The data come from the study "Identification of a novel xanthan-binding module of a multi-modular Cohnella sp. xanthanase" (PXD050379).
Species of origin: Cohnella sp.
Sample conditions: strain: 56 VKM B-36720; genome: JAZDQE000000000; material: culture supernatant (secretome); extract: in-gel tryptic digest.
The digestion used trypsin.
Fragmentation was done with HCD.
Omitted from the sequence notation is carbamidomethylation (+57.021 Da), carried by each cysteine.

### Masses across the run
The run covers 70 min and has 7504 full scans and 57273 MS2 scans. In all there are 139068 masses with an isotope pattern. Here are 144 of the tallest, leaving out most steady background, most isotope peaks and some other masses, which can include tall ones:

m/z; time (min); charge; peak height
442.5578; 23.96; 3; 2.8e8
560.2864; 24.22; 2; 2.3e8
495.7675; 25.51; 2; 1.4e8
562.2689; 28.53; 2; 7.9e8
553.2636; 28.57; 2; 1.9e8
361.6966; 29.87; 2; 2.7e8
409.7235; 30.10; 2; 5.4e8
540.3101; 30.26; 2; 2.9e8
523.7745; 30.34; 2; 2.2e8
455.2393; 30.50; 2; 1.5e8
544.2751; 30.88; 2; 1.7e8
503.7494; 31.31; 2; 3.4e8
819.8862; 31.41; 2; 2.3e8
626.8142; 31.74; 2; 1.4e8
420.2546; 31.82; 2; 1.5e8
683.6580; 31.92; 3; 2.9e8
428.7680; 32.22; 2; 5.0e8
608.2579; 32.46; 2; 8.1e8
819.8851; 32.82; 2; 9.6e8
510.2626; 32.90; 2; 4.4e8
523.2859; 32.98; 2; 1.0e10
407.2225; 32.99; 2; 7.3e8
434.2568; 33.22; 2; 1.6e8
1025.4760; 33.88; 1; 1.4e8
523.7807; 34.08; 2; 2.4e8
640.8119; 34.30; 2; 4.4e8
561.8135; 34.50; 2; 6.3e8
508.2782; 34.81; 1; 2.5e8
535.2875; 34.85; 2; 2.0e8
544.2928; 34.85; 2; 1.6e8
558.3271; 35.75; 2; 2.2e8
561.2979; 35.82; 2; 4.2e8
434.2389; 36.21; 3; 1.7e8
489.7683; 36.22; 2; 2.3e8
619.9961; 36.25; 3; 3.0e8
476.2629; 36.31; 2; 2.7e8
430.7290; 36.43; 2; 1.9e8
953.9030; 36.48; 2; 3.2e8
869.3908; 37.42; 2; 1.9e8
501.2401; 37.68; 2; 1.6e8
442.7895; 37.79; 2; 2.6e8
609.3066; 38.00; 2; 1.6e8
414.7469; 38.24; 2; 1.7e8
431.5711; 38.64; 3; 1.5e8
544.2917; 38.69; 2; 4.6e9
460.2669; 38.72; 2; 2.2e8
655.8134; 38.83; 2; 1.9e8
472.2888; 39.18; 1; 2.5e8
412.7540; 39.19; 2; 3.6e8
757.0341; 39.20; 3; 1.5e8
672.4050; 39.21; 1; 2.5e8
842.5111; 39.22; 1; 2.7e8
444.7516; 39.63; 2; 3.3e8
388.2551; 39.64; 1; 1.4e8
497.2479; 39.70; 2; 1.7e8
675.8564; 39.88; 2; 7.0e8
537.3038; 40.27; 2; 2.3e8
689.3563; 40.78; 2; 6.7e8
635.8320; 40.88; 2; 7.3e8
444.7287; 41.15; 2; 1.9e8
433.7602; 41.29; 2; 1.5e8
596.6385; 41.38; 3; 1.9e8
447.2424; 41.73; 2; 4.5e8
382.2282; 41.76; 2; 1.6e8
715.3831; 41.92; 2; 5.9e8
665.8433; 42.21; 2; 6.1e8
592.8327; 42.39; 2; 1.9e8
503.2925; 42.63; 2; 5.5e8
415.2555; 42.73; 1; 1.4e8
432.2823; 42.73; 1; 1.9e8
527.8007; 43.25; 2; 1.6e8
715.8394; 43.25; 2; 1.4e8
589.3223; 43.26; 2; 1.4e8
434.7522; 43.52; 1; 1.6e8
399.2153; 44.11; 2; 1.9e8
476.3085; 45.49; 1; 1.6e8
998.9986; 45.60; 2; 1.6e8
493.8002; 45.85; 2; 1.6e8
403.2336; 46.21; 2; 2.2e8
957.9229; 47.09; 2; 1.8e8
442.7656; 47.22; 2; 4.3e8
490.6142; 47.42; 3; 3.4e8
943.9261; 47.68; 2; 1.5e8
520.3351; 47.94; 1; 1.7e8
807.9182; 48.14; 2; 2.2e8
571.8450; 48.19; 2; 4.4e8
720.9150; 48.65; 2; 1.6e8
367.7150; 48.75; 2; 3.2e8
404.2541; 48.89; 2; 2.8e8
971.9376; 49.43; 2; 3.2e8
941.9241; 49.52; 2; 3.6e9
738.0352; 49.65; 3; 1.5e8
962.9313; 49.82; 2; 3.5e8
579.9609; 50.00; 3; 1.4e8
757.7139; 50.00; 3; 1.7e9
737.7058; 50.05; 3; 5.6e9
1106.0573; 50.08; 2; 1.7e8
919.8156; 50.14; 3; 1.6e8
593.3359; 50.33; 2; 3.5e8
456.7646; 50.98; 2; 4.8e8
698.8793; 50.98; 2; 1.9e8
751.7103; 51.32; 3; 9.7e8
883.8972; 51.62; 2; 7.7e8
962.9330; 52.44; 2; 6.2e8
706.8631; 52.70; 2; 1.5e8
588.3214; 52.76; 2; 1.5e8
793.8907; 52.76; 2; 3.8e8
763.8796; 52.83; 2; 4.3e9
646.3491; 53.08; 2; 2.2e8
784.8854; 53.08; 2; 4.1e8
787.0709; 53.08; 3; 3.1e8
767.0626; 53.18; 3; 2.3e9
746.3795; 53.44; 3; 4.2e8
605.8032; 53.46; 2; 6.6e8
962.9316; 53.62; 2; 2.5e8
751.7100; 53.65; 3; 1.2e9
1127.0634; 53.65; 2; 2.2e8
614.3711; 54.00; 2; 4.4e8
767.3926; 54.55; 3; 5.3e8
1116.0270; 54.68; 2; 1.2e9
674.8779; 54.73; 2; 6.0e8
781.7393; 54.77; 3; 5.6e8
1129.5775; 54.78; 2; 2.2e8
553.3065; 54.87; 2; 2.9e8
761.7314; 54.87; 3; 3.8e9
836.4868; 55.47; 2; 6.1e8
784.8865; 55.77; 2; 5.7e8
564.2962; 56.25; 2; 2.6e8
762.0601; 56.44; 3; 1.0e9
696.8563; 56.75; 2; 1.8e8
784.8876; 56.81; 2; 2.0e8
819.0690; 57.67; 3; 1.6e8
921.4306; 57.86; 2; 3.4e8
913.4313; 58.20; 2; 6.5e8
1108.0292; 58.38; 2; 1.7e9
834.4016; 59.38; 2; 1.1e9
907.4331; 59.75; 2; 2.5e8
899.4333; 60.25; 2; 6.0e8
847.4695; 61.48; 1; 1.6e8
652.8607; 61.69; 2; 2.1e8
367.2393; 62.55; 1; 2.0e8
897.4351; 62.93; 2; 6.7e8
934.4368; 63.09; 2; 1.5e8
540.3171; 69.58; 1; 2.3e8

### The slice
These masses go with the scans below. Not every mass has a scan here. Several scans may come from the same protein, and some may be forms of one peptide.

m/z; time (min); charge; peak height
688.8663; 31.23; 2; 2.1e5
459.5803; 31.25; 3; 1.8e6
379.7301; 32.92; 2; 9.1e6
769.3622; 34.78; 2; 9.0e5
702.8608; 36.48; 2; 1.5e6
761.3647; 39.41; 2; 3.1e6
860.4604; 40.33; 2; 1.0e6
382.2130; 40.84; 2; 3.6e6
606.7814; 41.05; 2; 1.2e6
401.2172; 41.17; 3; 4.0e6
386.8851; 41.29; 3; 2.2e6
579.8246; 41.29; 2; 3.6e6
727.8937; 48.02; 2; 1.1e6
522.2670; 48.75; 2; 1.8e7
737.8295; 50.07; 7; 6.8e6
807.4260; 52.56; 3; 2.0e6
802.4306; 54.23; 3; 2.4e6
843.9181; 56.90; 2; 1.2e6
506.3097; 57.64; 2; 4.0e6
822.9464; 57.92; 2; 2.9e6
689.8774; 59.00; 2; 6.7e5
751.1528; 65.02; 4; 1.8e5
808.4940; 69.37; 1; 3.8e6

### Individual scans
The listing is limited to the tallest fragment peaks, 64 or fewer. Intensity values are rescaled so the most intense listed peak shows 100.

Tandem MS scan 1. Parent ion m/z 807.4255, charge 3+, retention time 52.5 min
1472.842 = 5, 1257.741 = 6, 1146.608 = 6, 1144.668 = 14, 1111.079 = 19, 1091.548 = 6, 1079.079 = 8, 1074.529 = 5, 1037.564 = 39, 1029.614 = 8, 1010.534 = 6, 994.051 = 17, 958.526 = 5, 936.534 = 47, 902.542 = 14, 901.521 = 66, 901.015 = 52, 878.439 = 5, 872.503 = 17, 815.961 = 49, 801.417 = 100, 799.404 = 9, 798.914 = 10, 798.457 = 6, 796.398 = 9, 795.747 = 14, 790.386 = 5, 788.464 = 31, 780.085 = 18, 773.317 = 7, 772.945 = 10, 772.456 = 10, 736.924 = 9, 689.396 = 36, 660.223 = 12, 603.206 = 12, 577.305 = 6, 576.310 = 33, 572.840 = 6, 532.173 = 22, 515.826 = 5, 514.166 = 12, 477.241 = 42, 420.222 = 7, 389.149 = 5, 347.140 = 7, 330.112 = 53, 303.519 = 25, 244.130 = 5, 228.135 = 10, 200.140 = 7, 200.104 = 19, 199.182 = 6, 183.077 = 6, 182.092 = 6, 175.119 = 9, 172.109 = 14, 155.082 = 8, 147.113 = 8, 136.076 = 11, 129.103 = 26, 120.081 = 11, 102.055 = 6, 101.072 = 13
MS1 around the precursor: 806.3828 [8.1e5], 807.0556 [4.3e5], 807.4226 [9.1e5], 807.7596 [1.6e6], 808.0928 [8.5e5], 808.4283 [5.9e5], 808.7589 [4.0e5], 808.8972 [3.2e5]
Fragment matches: 175.119: y_1 | 420.222: y_4 | 477.241: y_5 | 576.310: y_6 | 689.396: y_7 | 788.464: y_8 | 1144.668: y_11 | 572.840: y_11²⁺ | 1472.842: y_14 | 736.924: y_14²⁺ | 815.961: y_16²⁺ | 872.503: y_17²⁺ | 901.015: y_18²⁺ | 936.534: y_19²⁺ | 994.051: y_20²⁺ | 1037.564: y_21²⁺ | 1111.079: y_22²⁺ | 1146.608: y_23²⁺ | 200.104: b_2 | 347.140: b_3 | 1079.079: y_22-CH4SO²⁺ | 182.092: b_2-H2O | 183.077: b_2-NH3 | 330.112: b_3-NH3 | 532.173: b_5-NH3 | 603.206: b_6-NH3 | 773.317: b_8-NH3 | 101.072: a_1 | 172.109: a_2 | 801.417: precursor-H2O³⁺ | 244.130: internal DK | 901.521: y_18²⁺+i
Top candidate: QAM(ox)SDAGLSASQIDKIVLVGGSTR - 0.99
Protein: Chaperone protein DnaK (dnaK, A0ABT6TL40, Cohnella hashimotonis)

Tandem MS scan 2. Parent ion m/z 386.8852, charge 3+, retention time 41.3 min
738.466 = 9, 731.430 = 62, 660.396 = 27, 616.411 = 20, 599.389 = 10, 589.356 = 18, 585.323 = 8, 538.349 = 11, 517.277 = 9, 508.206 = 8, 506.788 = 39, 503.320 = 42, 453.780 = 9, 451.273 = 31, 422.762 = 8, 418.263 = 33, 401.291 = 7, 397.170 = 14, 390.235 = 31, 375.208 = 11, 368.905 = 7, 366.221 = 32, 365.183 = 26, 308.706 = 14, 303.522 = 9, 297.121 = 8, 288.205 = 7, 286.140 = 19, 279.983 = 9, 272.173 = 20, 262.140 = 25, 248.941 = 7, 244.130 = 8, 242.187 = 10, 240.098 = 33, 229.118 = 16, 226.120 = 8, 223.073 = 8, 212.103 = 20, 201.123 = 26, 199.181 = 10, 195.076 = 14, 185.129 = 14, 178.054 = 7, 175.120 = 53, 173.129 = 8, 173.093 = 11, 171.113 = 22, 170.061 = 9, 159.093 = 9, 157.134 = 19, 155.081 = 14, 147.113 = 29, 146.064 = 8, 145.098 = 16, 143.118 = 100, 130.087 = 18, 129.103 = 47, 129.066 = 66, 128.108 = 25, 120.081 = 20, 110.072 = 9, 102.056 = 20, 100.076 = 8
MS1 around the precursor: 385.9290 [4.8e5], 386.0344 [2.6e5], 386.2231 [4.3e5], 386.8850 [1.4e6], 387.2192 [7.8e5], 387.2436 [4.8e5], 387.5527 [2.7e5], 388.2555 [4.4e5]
Fragment matches: 147.113: y_1 | 262.140: y_2 | 390.235: y_3 | 503.320: y_4 | 308.706: y_5²⁺ | 731.430: y_6 | 366.221: y_6²⁺ | 422.762: y_7²⁺ | 451.273: y_8²⁺ | 129.103: y_1-H2O | 130.087: y_1-NH3 | 244.130: y_2-H2O | 506.788: y_9-NH3²⁺ | 240.098: b_2-H2O | 297.121: b_3-H2O | 102.056: a_1 | 286.140: internal GID
Top candidate: EQGIDLLKDK - 0.99
Protein: Chaperone protein DnaK (dnaK, A0ABT6TL40, Cohnella hashimotonis)

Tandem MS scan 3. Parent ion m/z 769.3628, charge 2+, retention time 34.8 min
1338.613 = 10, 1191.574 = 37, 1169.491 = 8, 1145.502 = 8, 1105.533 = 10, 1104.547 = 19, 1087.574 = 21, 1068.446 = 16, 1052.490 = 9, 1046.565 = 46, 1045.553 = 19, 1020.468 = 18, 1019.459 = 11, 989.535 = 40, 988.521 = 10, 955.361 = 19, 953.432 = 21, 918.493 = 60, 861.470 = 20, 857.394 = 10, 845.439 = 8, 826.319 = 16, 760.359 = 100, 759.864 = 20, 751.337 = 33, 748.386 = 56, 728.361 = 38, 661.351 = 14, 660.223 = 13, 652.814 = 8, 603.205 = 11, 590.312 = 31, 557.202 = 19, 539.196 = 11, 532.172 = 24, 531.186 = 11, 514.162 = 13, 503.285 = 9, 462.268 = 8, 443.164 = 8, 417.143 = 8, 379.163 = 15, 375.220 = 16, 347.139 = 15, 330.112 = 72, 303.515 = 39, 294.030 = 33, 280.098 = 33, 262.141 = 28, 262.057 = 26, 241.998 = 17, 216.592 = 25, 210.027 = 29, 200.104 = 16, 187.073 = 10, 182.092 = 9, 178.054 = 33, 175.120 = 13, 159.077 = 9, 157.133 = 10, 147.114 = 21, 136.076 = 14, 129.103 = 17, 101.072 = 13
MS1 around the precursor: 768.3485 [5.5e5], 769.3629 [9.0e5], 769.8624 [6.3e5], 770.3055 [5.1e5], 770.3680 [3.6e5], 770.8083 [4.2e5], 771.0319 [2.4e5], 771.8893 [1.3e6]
Compared with scan 1, this peptide measures about 882.54 Da lighter. Recurring here: scan 1's b_2 and b_3. Moved by the same mass: that scan's y_14 to 590.312 (y_5 here).
Fragment matches: 147.114: y_1 | 262.141: y_2 | 375.220: y_3 | 503.285: y_4 | 590.312: y_5 | 661.351: y_6 | 748.386: y_7 | 861.470: y_8 | 918.493: y_9 | 989.535: y_10 | 1104.547: y_11 | 1191.574: y_12 | 1338.613: y_13 | 200.104: b_2 | 347.139: b_3 | 129.103: y_1-H2O | 182.092: b_2-H2O | 330.112: b_3-NH3 | 417.143: b_4-NH3 | 531.186: b_5-H2O | 532.172: b_5-NH3 | 603.205: b_6-NH3 | 660.223: b_7-NH3 | 1145.502: b_12-H2O | 101.072: a_1 | 760.359: precursor-H2O²⁺ | 159.077: internal SA | 187.073: internal DA
Top candidate: QAM(ox)SDAGLSASQIDK - 0.99
Protein: Chaperone protein DnaK (dnaK, A0ABT6TL40, Cohnella hashimotonis)

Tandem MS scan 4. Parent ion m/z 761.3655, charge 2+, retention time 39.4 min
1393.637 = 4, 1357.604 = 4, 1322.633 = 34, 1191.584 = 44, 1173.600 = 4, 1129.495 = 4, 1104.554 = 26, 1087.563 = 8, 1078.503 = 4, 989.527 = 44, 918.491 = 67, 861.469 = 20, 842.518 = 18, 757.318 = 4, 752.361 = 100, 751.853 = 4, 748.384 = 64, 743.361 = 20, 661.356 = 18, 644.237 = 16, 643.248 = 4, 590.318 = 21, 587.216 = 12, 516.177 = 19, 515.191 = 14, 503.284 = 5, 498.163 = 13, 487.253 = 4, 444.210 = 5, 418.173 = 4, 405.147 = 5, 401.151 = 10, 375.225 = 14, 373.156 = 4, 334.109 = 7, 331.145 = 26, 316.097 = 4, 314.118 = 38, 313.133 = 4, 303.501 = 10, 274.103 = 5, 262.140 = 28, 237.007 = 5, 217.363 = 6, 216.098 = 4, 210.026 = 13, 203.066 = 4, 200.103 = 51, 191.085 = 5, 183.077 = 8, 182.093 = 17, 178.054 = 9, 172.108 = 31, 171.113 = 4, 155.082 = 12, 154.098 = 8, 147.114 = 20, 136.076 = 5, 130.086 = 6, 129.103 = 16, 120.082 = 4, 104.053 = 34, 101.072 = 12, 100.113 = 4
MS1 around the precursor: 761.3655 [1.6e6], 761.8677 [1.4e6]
Relative to scan 3, the neutral mass is about 15.99 Da lighter. Shared peaks include scan 3's y_5, y_6, y_7, y_8, y_9, y_10, y_11 and y_12. Shifted by that mass: scan 3's b_3 to 331.145, y_13 to 1322.633.
Fragment matches: 147.114: y_1 | 262.140: y_2 | 375.225: y_3 | 503.284: y_4 | 590.318: y_5 | 661.356: y_6 | 748.384: y_7 | 861.469: y_8 | 918.491: y_9 | 989.527: y_10 | 1104.554: y_11 | 1191.584: y_12 | 1322.633: y_13 | 200.103: b_2 | 331.145: b_3 | 418.173: b_4 | 129.103: y_1-H2O | 130.086: y_1-NH3 | 182.093: b_2-H2O | 183.077: b_2-NH3 | 313.133: b_3-H2O | 314.118: b_3-NH3 | 401.151: b_4-NH3 | 515.191: b_5-H2O | 516.177: b_5-NH3 | 587.216: b_6-NH3 | 643.248: b_7-H2O | 644.237: b_7-NH3 | 757.318: b_8-NH3 | 1129.495: b_12-H2O | 1357.604: b_14-H2O | 101.072: a_1 | 172.108: a_2 | 752.361: precursor-H2O²⁺ | 171.113: internal GL | 203.066: internal SD | 216.098: internal SQ | 274.103: internal SDA | 316.097: internal MSD-H2O | 334.109: internal MSD | 405.147: internal AMSD | 444.210: internal SQID | 104.053: immonium M
Top candidate: QAMSDAGLSASQIDK - 0.99
Protein: Chaperone protein DnaK (dnaK, A0ABT6TL40, Cohnella hashimotonis)

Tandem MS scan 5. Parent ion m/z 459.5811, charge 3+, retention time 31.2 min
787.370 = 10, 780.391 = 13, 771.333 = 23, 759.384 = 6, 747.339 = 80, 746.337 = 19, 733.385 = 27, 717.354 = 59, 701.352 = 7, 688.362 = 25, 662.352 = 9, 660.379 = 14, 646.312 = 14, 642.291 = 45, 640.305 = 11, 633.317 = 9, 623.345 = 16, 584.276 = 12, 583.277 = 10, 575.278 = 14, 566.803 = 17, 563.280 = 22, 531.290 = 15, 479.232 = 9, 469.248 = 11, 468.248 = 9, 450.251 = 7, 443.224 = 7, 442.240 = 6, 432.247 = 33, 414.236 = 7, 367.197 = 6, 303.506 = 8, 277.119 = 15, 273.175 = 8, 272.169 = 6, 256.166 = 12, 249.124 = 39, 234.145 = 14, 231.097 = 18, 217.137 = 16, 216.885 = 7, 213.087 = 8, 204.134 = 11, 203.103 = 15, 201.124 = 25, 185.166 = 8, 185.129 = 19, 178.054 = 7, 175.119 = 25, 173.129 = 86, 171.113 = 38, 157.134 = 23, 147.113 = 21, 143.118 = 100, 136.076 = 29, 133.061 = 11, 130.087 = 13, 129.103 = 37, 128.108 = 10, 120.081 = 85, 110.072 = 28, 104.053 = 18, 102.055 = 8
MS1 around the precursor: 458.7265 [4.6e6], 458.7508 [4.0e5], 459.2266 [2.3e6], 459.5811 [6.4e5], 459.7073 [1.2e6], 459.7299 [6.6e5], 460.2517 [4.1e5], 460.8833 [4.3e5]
Fragment matches: 147.113: y_1 | 234.145: y_2 | 432.247: y_4 | 566.803: y_10²⁺ | 623.345: y_11²⁺ | 129.103: y_1-H2O | 130.087: y_1-NH3 | 414.236: y_4-H2O | 217.137: a_2 | 104.053: immonium M
Top candidate: MIDRNTTIPTSK - 0.90
Protein: Chaperone protein DnaK (dnaK, A0ABT6TL40, Cohnella hashimotonis)

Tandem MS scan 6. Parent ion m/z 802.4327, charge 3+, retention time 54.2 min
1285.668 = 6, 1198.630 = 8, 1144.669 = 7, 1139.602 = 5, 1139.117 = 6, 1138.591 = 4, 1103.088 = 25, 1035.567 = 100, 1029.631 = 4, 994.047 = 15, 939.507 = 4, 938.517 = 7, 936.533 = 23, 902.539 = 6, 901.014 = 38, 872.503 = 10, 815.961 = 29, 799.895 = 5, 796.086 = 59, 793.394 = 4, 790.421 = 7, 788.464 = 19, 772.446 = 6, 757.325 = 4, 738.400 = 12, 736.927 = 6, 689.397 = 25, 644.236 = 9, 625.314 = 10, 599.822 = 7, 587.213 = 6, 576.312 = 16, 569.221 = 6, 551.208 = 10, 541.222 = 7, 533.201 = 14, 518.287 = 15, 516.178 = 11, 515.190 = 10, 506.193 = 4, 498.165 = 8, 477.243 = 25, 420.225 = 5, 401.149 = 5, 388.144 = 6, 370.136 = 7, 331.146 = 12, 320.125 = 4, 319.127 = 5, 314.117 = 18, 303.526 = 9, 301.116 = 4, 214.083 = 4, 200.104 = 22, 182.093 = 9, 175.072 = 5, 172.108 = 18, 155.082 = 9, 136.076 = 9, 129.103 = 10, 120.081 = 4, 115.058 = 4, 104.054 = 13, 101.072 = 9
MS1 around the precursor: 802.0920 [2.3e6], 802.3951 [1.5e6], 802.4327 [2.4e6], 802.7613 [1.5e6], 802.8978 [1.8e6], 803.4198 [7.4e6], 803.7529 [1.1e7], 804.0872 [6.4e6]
Fragment matches: 420.225: y_4 | 477.243: y_5 | 576.312: y_6 | 689.397: y_7 | 788.464: y_8 | 1144.669: y_11 | 736.927: y_14²⁺ | 772.446: y_15²⁺ | 815.961: y_16²⁺ | 872.503: y_17²⁺ | 901.014: y_18²⁺ | 936.533: y_19²⁺ | 994.047: y_20²⁺ | 1103.088: y_22²⁺ | 200.104: b_2 | 331.146: b_3 | 533.201: b_5 | 182.093: b_2-H2O | 314.117: b_3-NH3 | 401.149: b_4-NH3 | 515.190: b_5-H2O | 516.178: b_5-NH3 | 587.213: b_6-NH3 | 644.236: b_7-NH3 | 757.325: b_8-NH3 | 799.895: b_16-H2O²⁺ | 101.072: a_1 | 172.108: a_2 | 796.086: precursor-H2O³⁺ | 104.054: immonium M
Top candidate: QAMSDAGLSASQIDKIVLVGGSTR at M+1 - 0.90
Protein: Chaperone protein DnaK (dnaK, A0ABT6TL40, Cohnella hashimotonis)

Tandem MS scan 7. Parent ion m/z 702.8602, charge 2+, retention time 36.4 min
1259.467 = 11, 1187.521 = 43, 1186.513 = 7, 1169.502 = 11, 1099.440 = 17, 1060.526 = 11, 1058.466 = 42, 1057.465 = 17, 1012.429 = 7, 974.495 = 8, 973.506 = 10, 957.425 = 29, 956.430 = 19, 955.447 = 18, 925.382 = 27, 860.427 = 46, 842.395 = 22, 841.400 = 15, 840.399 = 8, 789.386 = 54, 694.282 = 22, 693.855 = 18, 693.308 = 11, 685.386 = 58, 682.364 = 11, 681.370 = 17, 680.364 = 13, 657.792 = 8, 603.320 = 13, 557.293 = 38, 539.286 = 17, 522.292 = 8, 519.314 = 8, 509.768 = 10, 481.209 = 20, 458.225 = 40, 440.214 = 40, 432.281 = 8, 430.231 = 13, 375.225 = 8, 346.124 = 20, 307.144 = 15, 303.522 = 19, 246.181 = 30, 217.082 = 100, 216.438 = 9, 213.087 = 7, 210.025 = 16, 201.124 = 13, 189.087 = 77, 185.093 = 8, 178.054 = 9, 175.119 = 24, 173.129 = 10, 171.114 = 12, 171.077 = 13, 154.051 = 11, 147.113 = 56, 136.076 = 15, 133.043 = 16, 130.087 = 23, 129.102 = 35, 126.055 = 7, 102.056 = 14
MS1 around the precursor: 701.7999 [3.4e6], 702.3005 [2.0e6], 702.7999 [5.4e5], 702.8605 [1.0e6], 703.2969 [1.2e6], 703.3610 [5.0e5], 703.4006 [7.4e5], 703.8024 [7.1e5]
Fragment matches: 175.119: y_1 | 603.320: y_6 | 789.386: y_8 | 860.427: y_9 | 973.506: y_10 | 1060.526: y_11 | 171.114: b_2 | 693.855: precursor-H2O²⁺ | 102.056: immonium E
Top candidate: IGSSSLAGESGGLNR - 0.99
Protein: Glutamate 5-kinase (proB, A0ABT6TFC2, Cohnella hashimotonis)
Another precursor seems to contribute: SEETDCGTFEVK [z=2] - 147.113: y_1 | 217.082: b_2 | 246.181: y_2 | 346.124: b_3 | 375.225: y_3 | 522.292: y_4 | 680.364: y_6

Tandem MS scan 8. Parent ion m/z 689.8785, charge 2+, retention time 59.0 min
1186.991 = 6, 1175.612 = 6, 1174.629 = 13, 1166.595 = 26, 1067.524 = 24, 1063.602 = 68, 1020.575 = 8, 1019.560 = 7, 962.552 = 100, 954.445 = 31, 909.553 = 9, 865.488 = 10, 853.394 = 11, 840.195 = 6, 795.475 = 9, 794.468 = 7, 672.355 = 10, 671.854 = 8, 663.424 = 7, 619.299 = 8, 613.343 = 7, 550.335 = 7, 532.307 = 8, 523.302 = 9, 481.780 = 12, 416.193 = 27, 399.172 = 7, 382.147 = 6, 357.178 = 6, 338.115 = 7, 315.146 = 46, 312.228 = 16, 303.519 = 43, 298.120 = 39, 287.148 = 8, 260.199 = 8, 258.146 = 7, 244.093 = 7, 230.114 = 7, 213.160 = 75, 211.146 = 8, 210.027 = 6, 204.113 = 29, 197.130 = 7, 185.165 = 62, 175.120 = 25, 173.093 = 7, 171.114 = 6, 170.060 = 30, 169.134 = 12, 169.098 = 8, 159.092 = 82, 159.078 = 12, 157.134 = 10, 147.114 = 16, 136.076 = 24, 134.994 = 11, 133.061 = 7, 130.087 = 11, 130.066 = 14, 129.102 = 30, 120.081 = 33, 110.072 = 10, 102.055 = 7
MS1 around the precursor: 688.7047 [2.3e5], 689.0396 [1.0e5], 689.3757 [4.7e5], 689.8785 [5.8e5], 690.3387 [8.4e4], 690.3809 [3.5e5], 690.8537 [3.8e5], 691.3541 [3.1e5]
Fragment matches: 147.114: y_1 | 619.299: y_5 | 853.394: y_7 | 954.445: y_8 | 1067.524: y_9 | 1166.595: y_10 | 213.160: b_2 | 312.228: b_3 | 129.102: y_1-H2O | 130.087: y_1-NH3 | 258.146: y_2-H2O | 185.165: a_2 | 102.055: immonium E | 120.081: immonium F
Top candidate: VIVLTSFLDDEK - 0.95
Protein: a variant or close relative of Response regulator transcription factor (KB449_06855, A0ABT6TCW5, Cohnella hashimotonis)

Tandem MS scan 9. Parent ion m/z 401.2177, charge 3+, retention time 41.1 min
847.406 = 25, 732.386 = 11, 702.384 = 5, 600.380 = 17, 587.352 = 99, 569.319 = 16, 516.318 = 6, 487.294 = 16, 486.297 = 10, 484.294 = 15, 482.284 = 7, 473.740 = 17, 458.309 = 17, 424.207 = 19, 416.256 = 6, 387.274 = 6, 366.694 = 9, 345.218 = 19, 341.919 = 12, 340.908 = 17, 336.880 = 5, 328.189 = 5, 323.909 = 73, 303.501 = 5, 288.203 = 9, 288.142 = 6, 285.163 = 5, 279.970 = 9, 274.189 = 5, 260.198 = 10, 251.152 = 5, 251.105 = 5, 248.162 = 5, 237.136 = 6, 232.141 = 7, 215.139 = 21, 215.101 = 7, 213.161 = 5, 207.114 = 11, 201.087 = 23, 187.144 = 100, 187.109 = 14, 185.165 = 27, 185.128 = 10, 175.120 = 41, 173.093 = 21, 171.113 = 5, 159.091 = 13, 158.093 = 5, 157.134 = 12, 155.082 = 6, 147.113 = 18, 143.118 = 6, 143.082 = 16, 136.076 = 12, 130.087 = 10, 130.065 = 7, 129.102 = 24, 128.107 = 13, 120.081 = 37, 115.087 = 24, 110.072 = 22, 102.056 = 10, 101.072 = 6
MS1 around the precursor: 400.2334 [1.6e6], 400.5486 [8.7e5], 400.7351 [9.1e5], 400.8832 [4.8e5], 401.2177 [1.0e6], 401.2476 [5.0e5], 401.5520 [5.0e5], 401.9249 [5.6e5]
Fragment matches: 175.120: y_1 | 232.141: y_2 | 482.284: y_4 | 569.319: y_5 | 285.163: y_5²⁺ | 732.386: y_6 | 366.694: y_6²⁺ | 847.406: y_7 | 424.207: y_7²⁺ | 473.740: y_8²⁺ | 143.082: b_2 | 158.093: y_1-NH3 | 115.087: a_2 | 328.189: internal LVD | 110.072: immonium H | 136.076: immonium Y
Top candidate: AALVDYSHIGR - 0.99
Protein: DUF3889 domain-containing protein (KB449_34605, A0ABT6TTC2, Cohnella hashimotonis)

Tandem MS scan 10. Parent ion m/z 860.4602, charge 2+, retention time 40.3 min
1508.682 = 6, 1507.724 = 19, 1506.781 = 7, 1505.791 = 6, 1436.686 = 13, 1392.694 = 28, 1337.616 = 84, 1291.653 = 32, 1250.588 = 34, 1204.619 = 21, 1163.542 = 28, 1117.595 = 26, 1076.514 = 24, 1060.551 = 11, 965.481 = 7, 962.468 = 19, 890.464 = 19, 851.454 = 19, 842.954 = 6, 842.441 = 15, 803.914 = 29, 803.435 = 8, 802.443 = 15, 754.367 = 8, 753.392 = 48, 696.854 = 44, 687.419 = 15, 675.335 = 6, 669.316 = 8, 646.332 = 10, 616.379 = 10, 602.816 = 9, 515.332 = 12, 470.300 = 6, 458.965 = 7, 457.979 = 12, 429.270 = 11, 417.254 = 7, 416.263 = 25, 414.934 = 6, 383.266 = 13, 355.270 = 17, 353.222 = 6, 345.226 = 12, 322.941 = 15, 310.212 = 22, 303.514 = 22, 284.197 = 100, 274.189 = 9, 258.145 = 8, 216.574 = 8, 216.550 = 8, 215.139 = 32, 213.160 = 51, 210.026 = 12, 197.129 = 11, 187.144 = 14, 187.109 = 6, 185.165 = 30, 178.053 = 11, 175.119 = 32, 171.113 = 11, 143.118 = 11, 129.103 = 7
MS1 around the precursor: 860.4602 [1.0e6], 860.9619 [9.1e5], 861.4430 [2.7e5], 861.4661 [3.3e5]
Fragment matches: 175.119: y_1 | 417.254: y_3 | 675.335: y_5 | 803.435: y_6 | 890.464: y_7 | 1060.551: y_9 | 1117.595: y_10 | 1204.619: y_11 | 602.816: y_11²⁺ | 1291.653: y_12 | 646.332: y_12²⁺ | 1392.694: y_13 | 696.854: y_13²⁺ | 1505.791: y_14 | 753.392: y_14²⁺ | 803.914: y_15²⁺ | 215.139: b_2 | 429.270: b_4 | 197.129: b_2-H2O | 310.212: b_3-H2O | 187.144: a_2 | 851.454: precursor-H2O²⁺ | 258.145: internal GLS
Top candidate: ITITSSGGLSKEEIER - 0.99
Protein: Chaperone protein DnaK (dnaK, A0ABT6TL40, Cohnella hashimotonis)

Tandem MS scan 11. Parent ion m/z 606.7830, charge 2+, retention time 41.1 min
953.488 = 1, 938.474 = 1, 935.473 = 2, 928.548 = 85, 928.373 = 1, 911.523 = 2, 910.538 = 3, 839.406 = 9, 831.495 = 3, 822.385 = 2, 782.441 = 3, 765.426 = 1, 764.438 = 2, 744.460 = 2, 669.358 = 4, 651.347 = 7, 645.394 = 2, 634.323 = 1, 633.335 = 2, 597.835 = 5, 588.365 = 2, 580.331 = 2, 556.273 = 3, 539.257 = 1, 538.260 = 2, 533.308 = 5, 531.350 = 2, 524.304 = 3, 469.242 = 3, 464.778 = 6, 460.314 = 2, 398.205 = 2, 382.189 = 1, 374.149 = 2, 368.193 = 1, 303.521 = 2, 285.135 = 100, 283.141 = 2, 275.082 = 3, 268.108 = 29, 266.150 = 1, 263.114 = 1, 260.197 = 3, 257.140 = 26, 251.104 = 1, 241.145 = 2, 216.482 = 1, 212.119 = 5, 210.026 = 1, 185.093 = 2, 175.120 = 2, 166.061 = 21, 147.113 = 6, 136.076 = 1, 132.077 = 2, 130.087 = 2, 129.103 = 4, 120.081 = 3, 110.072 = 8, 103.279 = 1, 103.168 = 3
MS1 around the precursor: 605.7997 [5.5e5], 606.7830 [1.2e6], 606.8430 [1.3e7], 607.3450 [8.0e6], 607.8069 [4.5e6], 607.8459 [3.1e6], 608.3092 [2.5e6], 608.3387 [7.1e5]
Fragment matches: none
Top candidate: no confident match
Several fragments fit a peptide of similar m/z: FHPSVNASIIK [z=2] - 147.113: y_1 | 260.197: y_2 | 285.135: b_2 | 382.189: b_3 | 460.314: y_4 | 531.350: y_5 | 645.394: y_6 | 744.460: y_7 | 831.495: y_8 | 928.548: y_9 | 953.488: b_9

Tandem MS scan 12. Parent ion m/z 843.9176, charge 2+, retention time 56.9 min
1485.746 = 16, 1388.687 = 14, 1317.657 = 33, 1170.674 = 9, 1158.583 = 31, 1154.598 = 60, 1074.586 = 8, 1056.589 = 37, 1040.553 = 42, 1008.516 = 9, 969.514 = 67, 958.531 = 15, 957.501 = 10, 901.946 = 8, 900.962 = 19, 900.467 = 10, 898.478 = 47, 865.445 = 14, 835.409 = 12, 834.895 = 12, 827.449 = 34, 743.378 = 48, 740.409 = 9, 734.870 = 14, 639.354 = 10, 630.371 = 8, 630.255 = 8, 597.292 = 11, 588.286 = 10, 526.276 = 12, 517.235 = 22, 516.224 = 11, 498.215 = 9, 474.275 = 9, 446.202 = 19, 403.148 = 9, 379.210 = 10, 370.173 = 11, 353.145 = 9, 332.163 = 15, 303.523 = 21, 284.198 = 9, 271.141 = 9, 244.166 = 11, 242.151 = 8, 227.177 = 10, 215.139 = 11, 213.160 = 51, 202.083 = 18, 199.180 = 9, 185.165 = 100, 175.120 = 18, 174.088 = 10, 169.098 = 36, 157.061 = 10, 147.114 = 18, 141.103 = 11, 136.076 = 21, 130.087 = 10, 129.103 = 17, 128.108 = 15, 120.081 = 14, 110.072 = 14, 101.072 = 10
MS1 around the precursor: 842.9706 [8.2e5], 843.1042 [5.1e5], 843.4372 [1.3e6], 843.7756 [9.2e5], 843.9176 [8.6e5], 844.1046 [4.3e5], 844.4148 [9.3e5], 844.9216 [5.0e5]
Fragment matches: none
Top candidate: unassigned

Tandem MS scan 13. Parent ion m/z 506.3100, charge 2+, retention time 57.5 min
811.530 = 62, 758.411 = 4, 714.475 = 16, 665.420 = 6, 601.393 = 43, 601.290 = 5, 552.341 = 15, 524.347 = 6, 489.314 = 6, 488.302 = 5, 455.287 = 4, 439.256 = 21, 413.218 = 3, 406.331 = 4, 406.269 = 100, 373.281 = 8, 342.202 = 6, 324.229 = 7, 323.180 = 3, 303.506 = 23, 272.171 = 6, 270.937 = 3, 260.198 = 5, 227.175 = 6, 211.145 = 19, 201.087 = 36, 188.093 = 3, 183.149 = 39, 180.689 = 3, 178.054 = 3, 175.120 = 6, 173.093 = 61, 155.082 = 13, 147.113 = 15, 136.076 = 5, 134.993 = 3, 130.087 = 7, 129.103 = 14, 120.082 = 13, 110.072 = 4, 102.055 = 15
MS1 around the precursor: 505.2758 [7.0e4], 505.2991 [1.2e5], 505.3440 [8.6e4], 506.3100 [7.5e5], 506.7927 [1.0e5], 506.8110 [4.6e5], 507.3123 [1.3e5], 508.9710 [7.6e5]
Fragment matches: 147.113: y_1 | 260.198: y_2 | 601.393: y_5 | 714.475: y_6 | 811.530: y_7 | 406.269: y_7²⁺ | 201.087: b_2 | 129.103: y_1-H2O | 130.087: y_1-NH3 | 173.093: a_2 | 183.149: internal PI-CO | 211.145: internal PI | 227.175: internal IL | 324.229: internal PIL | 342.202: internal LEV | 455.287: internal ILEV | 552.341: internal PILEV | 665.420: internal PILEVL | 102.055: immonium E
Top candidate: AEPILEVLK - 0.99
Protein: Polysaccharide deacetylase family sporulation protein PdaB (DFP98_15160, A0A3D9HUM6, Cohnella phaseoli)

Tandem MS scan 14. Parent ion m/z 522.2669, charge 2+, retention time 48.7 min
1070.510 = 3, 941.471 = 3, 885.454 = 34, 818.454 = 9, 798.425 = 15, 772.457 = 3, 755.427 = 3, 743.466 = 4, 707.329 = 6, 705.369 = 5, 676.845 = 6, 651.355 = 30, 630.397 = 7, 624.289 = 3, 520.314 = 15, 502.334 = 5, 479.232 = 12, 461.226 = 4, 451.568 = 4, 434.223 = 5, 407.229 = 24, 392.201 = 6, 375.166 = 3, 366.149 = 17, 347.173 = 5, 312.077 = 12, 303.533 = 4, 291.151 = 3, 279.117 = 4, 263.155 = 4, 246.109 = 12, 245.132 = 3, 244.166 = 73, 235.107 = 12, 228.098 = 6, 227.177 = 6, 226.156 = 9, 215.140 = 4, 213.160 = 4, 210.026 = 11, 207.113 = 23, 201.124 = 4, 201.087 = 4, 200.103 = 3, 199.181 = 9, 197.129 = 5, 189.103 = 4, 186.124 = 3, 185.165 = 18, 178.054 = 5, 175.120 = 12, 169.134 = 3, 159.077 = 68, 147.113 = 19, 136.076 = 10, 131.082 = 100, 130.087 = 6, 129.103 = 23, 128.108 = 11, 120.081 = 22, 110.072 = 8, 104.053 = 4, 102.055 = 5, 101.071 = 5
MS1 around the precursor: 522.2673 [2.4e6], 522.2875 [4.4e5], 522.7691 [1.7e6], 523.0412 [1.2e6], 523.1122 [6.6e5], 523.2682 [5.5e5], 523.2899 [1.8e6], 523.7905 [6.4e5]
Fragment matches: 147.113: y_1 | 244.166: y_2 | 407.229: y_3 | 520.314: y_4 | 651.355: y_5 | 798.425: y_6 | 885.454: y_7 | 159.077: b_2 | 246.109: b_3 | 129.103: y_1-H2O | 130.087: y_1-NH3 | 226.156: y_2-H2O | 434.223: y_7-H2O²⁺ | 228.098: b_3-H2O | 375.166: b_4-H2O | 131.082: a_2 | 207.113: internal SF-CO | 235.107: internal SF | 245.132: internal ML | 279.117: internal FM | 366.149: internal SFM | 392.201: internal FML | 479.232: internal SFML | 104.053: immonium M | 120.081: immonium F | 136.076: immonium Y
Top candidate: SASFMLYPK - 0.99
Protein: Copper amine oxidase-like N-terminal domain-containing protein (KB449_28645, A0ABT6TRI6, Cohnella hashimotonis)

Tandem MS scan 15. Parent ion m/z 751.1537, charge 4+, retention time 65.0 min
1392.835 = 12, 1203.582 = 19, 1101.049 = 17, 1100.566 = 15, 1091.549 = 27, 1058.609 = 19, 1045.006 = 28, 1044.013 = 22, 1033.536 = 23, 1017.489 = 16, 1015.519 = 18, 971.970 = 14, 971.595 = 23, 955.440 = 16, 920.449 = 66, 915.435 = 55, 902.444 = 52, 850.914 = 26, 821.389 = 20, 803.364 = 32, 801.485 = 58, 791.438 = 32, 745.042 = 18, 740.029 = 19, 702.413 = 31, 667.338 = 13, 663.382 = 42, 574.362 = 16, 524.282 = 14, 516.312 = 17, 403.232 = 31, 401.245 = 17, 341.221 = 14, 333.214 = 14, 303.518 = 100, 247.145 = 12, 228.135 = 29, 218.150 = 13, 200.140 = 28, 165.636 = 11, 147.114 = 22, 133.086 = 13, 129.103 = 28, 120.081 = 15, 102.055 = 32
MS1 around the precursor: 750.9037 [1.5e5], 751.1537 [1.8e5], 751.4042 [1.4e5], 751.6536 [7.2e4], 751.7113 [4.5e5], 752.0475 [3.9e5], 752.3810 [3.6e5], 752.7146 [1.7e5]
Fragment matches: 147.114: y_1 | 333.214: y_3 | 574.362: y_5 | 702.413: y_6 | 801.485: y_7 | 401.245: y_7²⁺ | 971.595: y_9 | 1058.609: y_10 | 200.140: b_2 | 850.914: b_16²⁺ | 915.435: b_17²⁺ | 971.970: b_18²⁺ | 1015.519: b_19²⁺ | 1044.013: b_20²⁺ | 1100.566: b_21²⁺ | 129.103: y_1-H2O | 1091.549: b_21-H2O²⁺ | 341.221: internal IVQ | 102.055: immonium E
Top candidate: KALESDNLDEIKAASDELSGIVQQLSVK at M+1 - 0.90
Protein: Chaperone protein DnaK (dnaK, A0ABT6TL40, Cohnella hashimotonis)

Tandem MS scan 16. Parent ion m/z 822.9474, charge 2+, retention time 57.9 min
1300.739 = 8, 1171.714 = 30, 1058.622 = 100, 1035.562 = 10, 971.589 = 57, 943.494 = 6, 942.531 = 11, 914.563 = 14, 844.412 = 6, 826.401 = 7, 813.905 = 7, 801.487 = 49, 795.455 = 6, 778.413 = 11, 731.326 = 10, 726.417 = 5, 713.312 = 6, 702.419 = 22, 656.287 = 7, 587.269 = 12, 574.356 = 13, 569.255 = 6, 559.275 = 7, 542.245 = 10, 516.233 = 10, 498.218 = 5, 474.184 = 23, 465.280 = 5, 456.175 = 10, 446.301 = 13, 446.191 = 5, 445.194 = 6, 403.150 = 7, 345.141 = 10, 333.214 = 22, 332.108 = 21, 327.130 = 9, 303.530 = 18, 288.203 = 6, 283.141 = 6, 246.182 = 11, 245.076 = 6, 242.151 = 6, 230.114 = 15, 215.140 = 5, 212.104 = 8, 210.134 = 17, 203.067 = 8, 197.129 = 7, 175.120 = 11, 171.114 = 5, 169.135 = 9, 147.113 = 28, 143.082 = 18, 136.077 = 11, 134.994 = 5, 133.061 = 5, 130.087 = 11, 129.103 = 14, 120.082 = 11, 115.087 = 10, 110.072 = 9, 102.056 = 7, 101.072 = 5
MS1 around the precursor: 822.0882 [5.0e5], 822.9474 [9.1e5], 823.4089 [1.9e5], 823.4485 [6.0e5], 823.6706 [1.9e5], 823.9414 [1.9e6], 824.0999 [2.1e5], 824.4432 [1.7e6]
Fragment matches: 147.113: y_1 | 246.182: y_2 | 333.214: y_3 | 446.301: y_4 | 574.356: y_5 | 702.419: y_6 | 801.487: y_7 | 914.563: y_8 | 971.589: y_9 | 1058.622: y_10 | 1171.714: y_11 | 1300.739: y_12 | 143.082: b_2 | 230.114: b_3 | 345.141: b_4 | 474.184: b_5 | 587.269: b_6 | 731.326: b_8 | 844.412: b_9 | 129.103: y_1-H2O | 130.087: y_1-NH3 | 778.413: y_15-H2O²⁺ | 212.104: b_3-H2O | 327.130: b_4-H2O | 456.175: b_5-H2O | 569.255: b_6-H2O | 656.287: b_7-H2O | 713.312: b_8-H2O | 826.401: b_9-H2O | 115.087: a_2 | 446.191: a_5 | 559.275: a_6 | 171.114: internal GI | 203.067: internal SD | 242.151: internal QL | 245.076: internal DE | 332.108: internal SDE | 403.150: internal ASDE | 445.194: internal SDEL | 101.072: immonium Q | 102.056: immonium E
Top candidate: AASDELSGIVQQLSVK - 0.99
Protein: Chaperone protein DnaK (dnaK, A0ABT6TL40, Cohnella hashimotonis)

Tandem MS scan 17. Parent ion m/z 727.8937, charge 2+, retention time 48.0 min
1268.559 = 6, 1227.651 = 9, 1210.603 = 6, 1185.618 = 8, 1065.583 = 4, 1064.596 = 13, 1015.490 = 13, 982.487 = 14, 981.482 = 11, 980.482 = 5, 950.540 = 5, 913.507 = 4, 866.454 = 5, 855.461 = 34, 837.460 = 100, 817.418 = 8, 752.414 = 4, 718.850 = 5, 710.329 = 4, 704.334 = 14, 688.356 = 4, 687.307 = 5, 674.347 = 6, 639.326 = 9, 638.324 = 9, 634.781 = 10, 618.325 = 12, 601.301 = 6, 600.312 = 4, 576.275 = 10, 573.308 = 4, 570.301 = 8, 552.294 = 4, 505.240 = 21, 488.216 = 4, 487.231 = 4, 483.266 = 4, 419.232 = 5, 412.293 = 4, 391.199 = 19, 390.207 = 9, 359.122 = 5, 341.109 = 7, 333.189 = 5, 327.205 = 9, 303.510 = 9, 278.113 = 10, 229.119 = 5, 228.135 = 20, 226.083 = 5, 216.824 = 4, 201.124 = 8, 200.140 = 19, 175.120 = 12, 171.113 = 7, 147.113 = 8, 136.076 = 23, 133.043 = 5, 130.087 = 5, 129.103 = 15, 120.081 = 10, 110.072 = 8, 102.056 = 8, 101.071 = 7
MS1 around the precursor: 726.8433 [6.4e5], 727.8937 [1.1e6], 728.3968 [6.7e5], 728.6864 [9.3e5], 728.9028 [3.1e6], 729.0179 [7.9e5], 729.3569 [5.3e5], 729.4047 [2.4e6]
Fragment matches: 175.120: y_1 | 483.266: y_4 | 570.301: y_5 | 837.460: y_8 | 419.232: y_8²⁺ | 950.540: y_9 | 1064.596: y_10 | 1227.651: y_11 | 228.135: b_2 | 391.199: b_3 | 505.240: b_4 | 618.325: b_5 | 552.294: y_5-H2O | 487.231: b_4-H2O | 488.216: b_4-NH3 | 600.312: b_5-H2O | 601.301: b_5-NH3 | 200.140: a_2 | 171.113: internal AV | 278.113: internal YN | 136.076: immonium Y
Top candidate: NLYNIPAVSPNPR - 0.98
Protein: Glycosyltransferase (KB449_05470, A0ABT6TC52, Cohnella hashimotonis)

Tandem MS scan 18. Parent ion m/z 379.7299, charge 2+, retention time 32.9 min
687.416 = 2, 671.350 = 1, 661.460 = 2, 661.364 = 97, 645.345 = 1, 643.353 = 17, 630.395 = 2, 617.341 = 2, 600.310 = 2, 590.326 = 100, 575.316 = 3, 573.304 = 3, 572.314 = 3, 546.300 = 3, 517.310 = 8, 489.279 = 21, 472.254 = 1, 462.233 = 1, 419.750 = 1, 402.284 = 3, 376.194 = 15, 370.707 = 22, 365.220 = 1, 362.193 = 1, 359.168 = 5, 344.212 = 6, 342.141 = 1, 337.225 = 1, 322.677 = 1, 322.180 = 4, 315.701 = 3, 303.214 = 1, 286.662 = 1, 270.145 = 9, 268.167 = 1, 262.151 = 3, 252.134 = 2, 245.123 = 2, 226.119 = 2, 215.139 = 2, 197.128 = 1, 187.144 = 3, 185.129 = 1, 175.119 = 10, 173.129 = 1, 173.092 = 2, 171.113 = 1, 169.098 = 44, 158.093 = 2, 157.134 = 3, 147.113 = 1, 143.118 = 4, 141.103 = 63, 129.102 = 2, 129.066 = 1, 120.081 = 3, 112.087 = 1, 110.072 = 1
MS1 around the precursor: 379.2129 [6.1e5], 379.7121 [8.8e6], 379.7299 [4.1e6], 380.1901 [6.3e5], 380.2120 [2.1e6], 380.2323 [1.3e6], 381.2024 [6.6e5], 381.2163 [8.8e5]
Fragment matches: 175.119: y_1 | 262.151: y_2 | 517.310: y_5 | 171.113: b_1 | 158.093: y_1-NH3 | 245.123: y_2-NH3 | 337.225: b_3-H2O | 143.118: a_1 | 112.087: immonium R-NH3
Top candidate: (ac)-KAIAASR - 0.35; alternatively AGLKDVR - 0.05
Protein: Glycosyltransferase (KB449_05470, A0ABT6TC52, Cohnella hashimotonis), if the peptide is right

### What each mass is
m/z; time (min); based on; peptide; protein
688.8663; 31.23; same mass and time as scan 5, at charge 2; MIDRNTTIPTSK; dnaK
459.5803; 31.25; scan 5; MIDRNTTIPTSK; dnaK
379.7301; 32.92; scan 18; (ac)-KAIAASR (only a guess); Glycosyltransferase (A0ABT6TC52), if the peptide is right
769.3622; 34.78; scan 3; QAM(ox)SDAGLSASQIDK; dnaK
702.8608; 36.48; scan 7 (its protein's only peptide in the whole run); IGSSSLAGESGGLNR; proB (rests on one peptide)
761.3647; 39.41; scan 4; QAMSDAGLSASQIDK; dnaK
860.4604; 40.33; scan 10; ITITSSGGLSKEEIER; dnaK
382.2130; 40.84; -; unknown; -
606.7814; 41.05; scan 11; unknown; -
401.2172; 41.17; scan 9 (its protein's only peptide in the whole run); AALVDYSHIGR; DUF3889 domain-containing protein (A0ABT6TTC2) (rests on one peptide)
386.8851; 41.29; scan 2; EQGIDLLKDK; dnaK
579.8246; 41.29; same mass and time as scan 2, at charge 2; EQGIDLLKDK; dnaK
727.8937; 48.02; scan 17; NLYNIPAVSPNPR; Glycosyltransferase (A0ABT6TC52)
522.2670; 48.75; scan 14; SASFMLYPK; Copper amine oxidase-like N-terminal domain-containing protein (A0ABT6TRI6)
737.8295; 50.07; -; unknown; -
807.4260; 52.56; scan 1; QAM(ox)SDAGLSASQIDKIVLVGGSTR; dnaK
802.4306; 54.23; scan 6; QAMSDAGLSASQIDKIVLVGGSTR at M+1; dnaK
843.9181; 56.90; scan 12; unknown; -
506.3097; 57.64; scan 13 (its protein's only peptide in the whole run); AEPILEVLK; Polysaccharide deacetylase family sporulation protein PdaB (A0A3D9HUM6) (rests on one peptide)
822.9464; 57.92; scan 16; AASDELSGIVQQLSVK; dnaK
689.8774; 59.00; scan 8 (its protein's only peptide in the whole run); VIVLTSFLDDEK; a variant or close relative of Response regulator transcription factor (A0ABT6TCW5) (rests on one peptide)
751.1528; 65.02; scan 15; KALESDNLDEIKAASDELSGIVQQLSVK at M+1; dnaK
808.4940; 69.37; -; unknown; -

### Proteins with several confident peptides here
- Scans 1, 2, 3, 4, 5, 6, 10, 15 and 16: 7 peptides of Chaperone protein DnaK (dnaK, A0ABT6TL40, Cohnella hashimotonis). These scans cover residues 218-227, 293-316, 382-393, 470-485 and 545-572 of its 616 residues.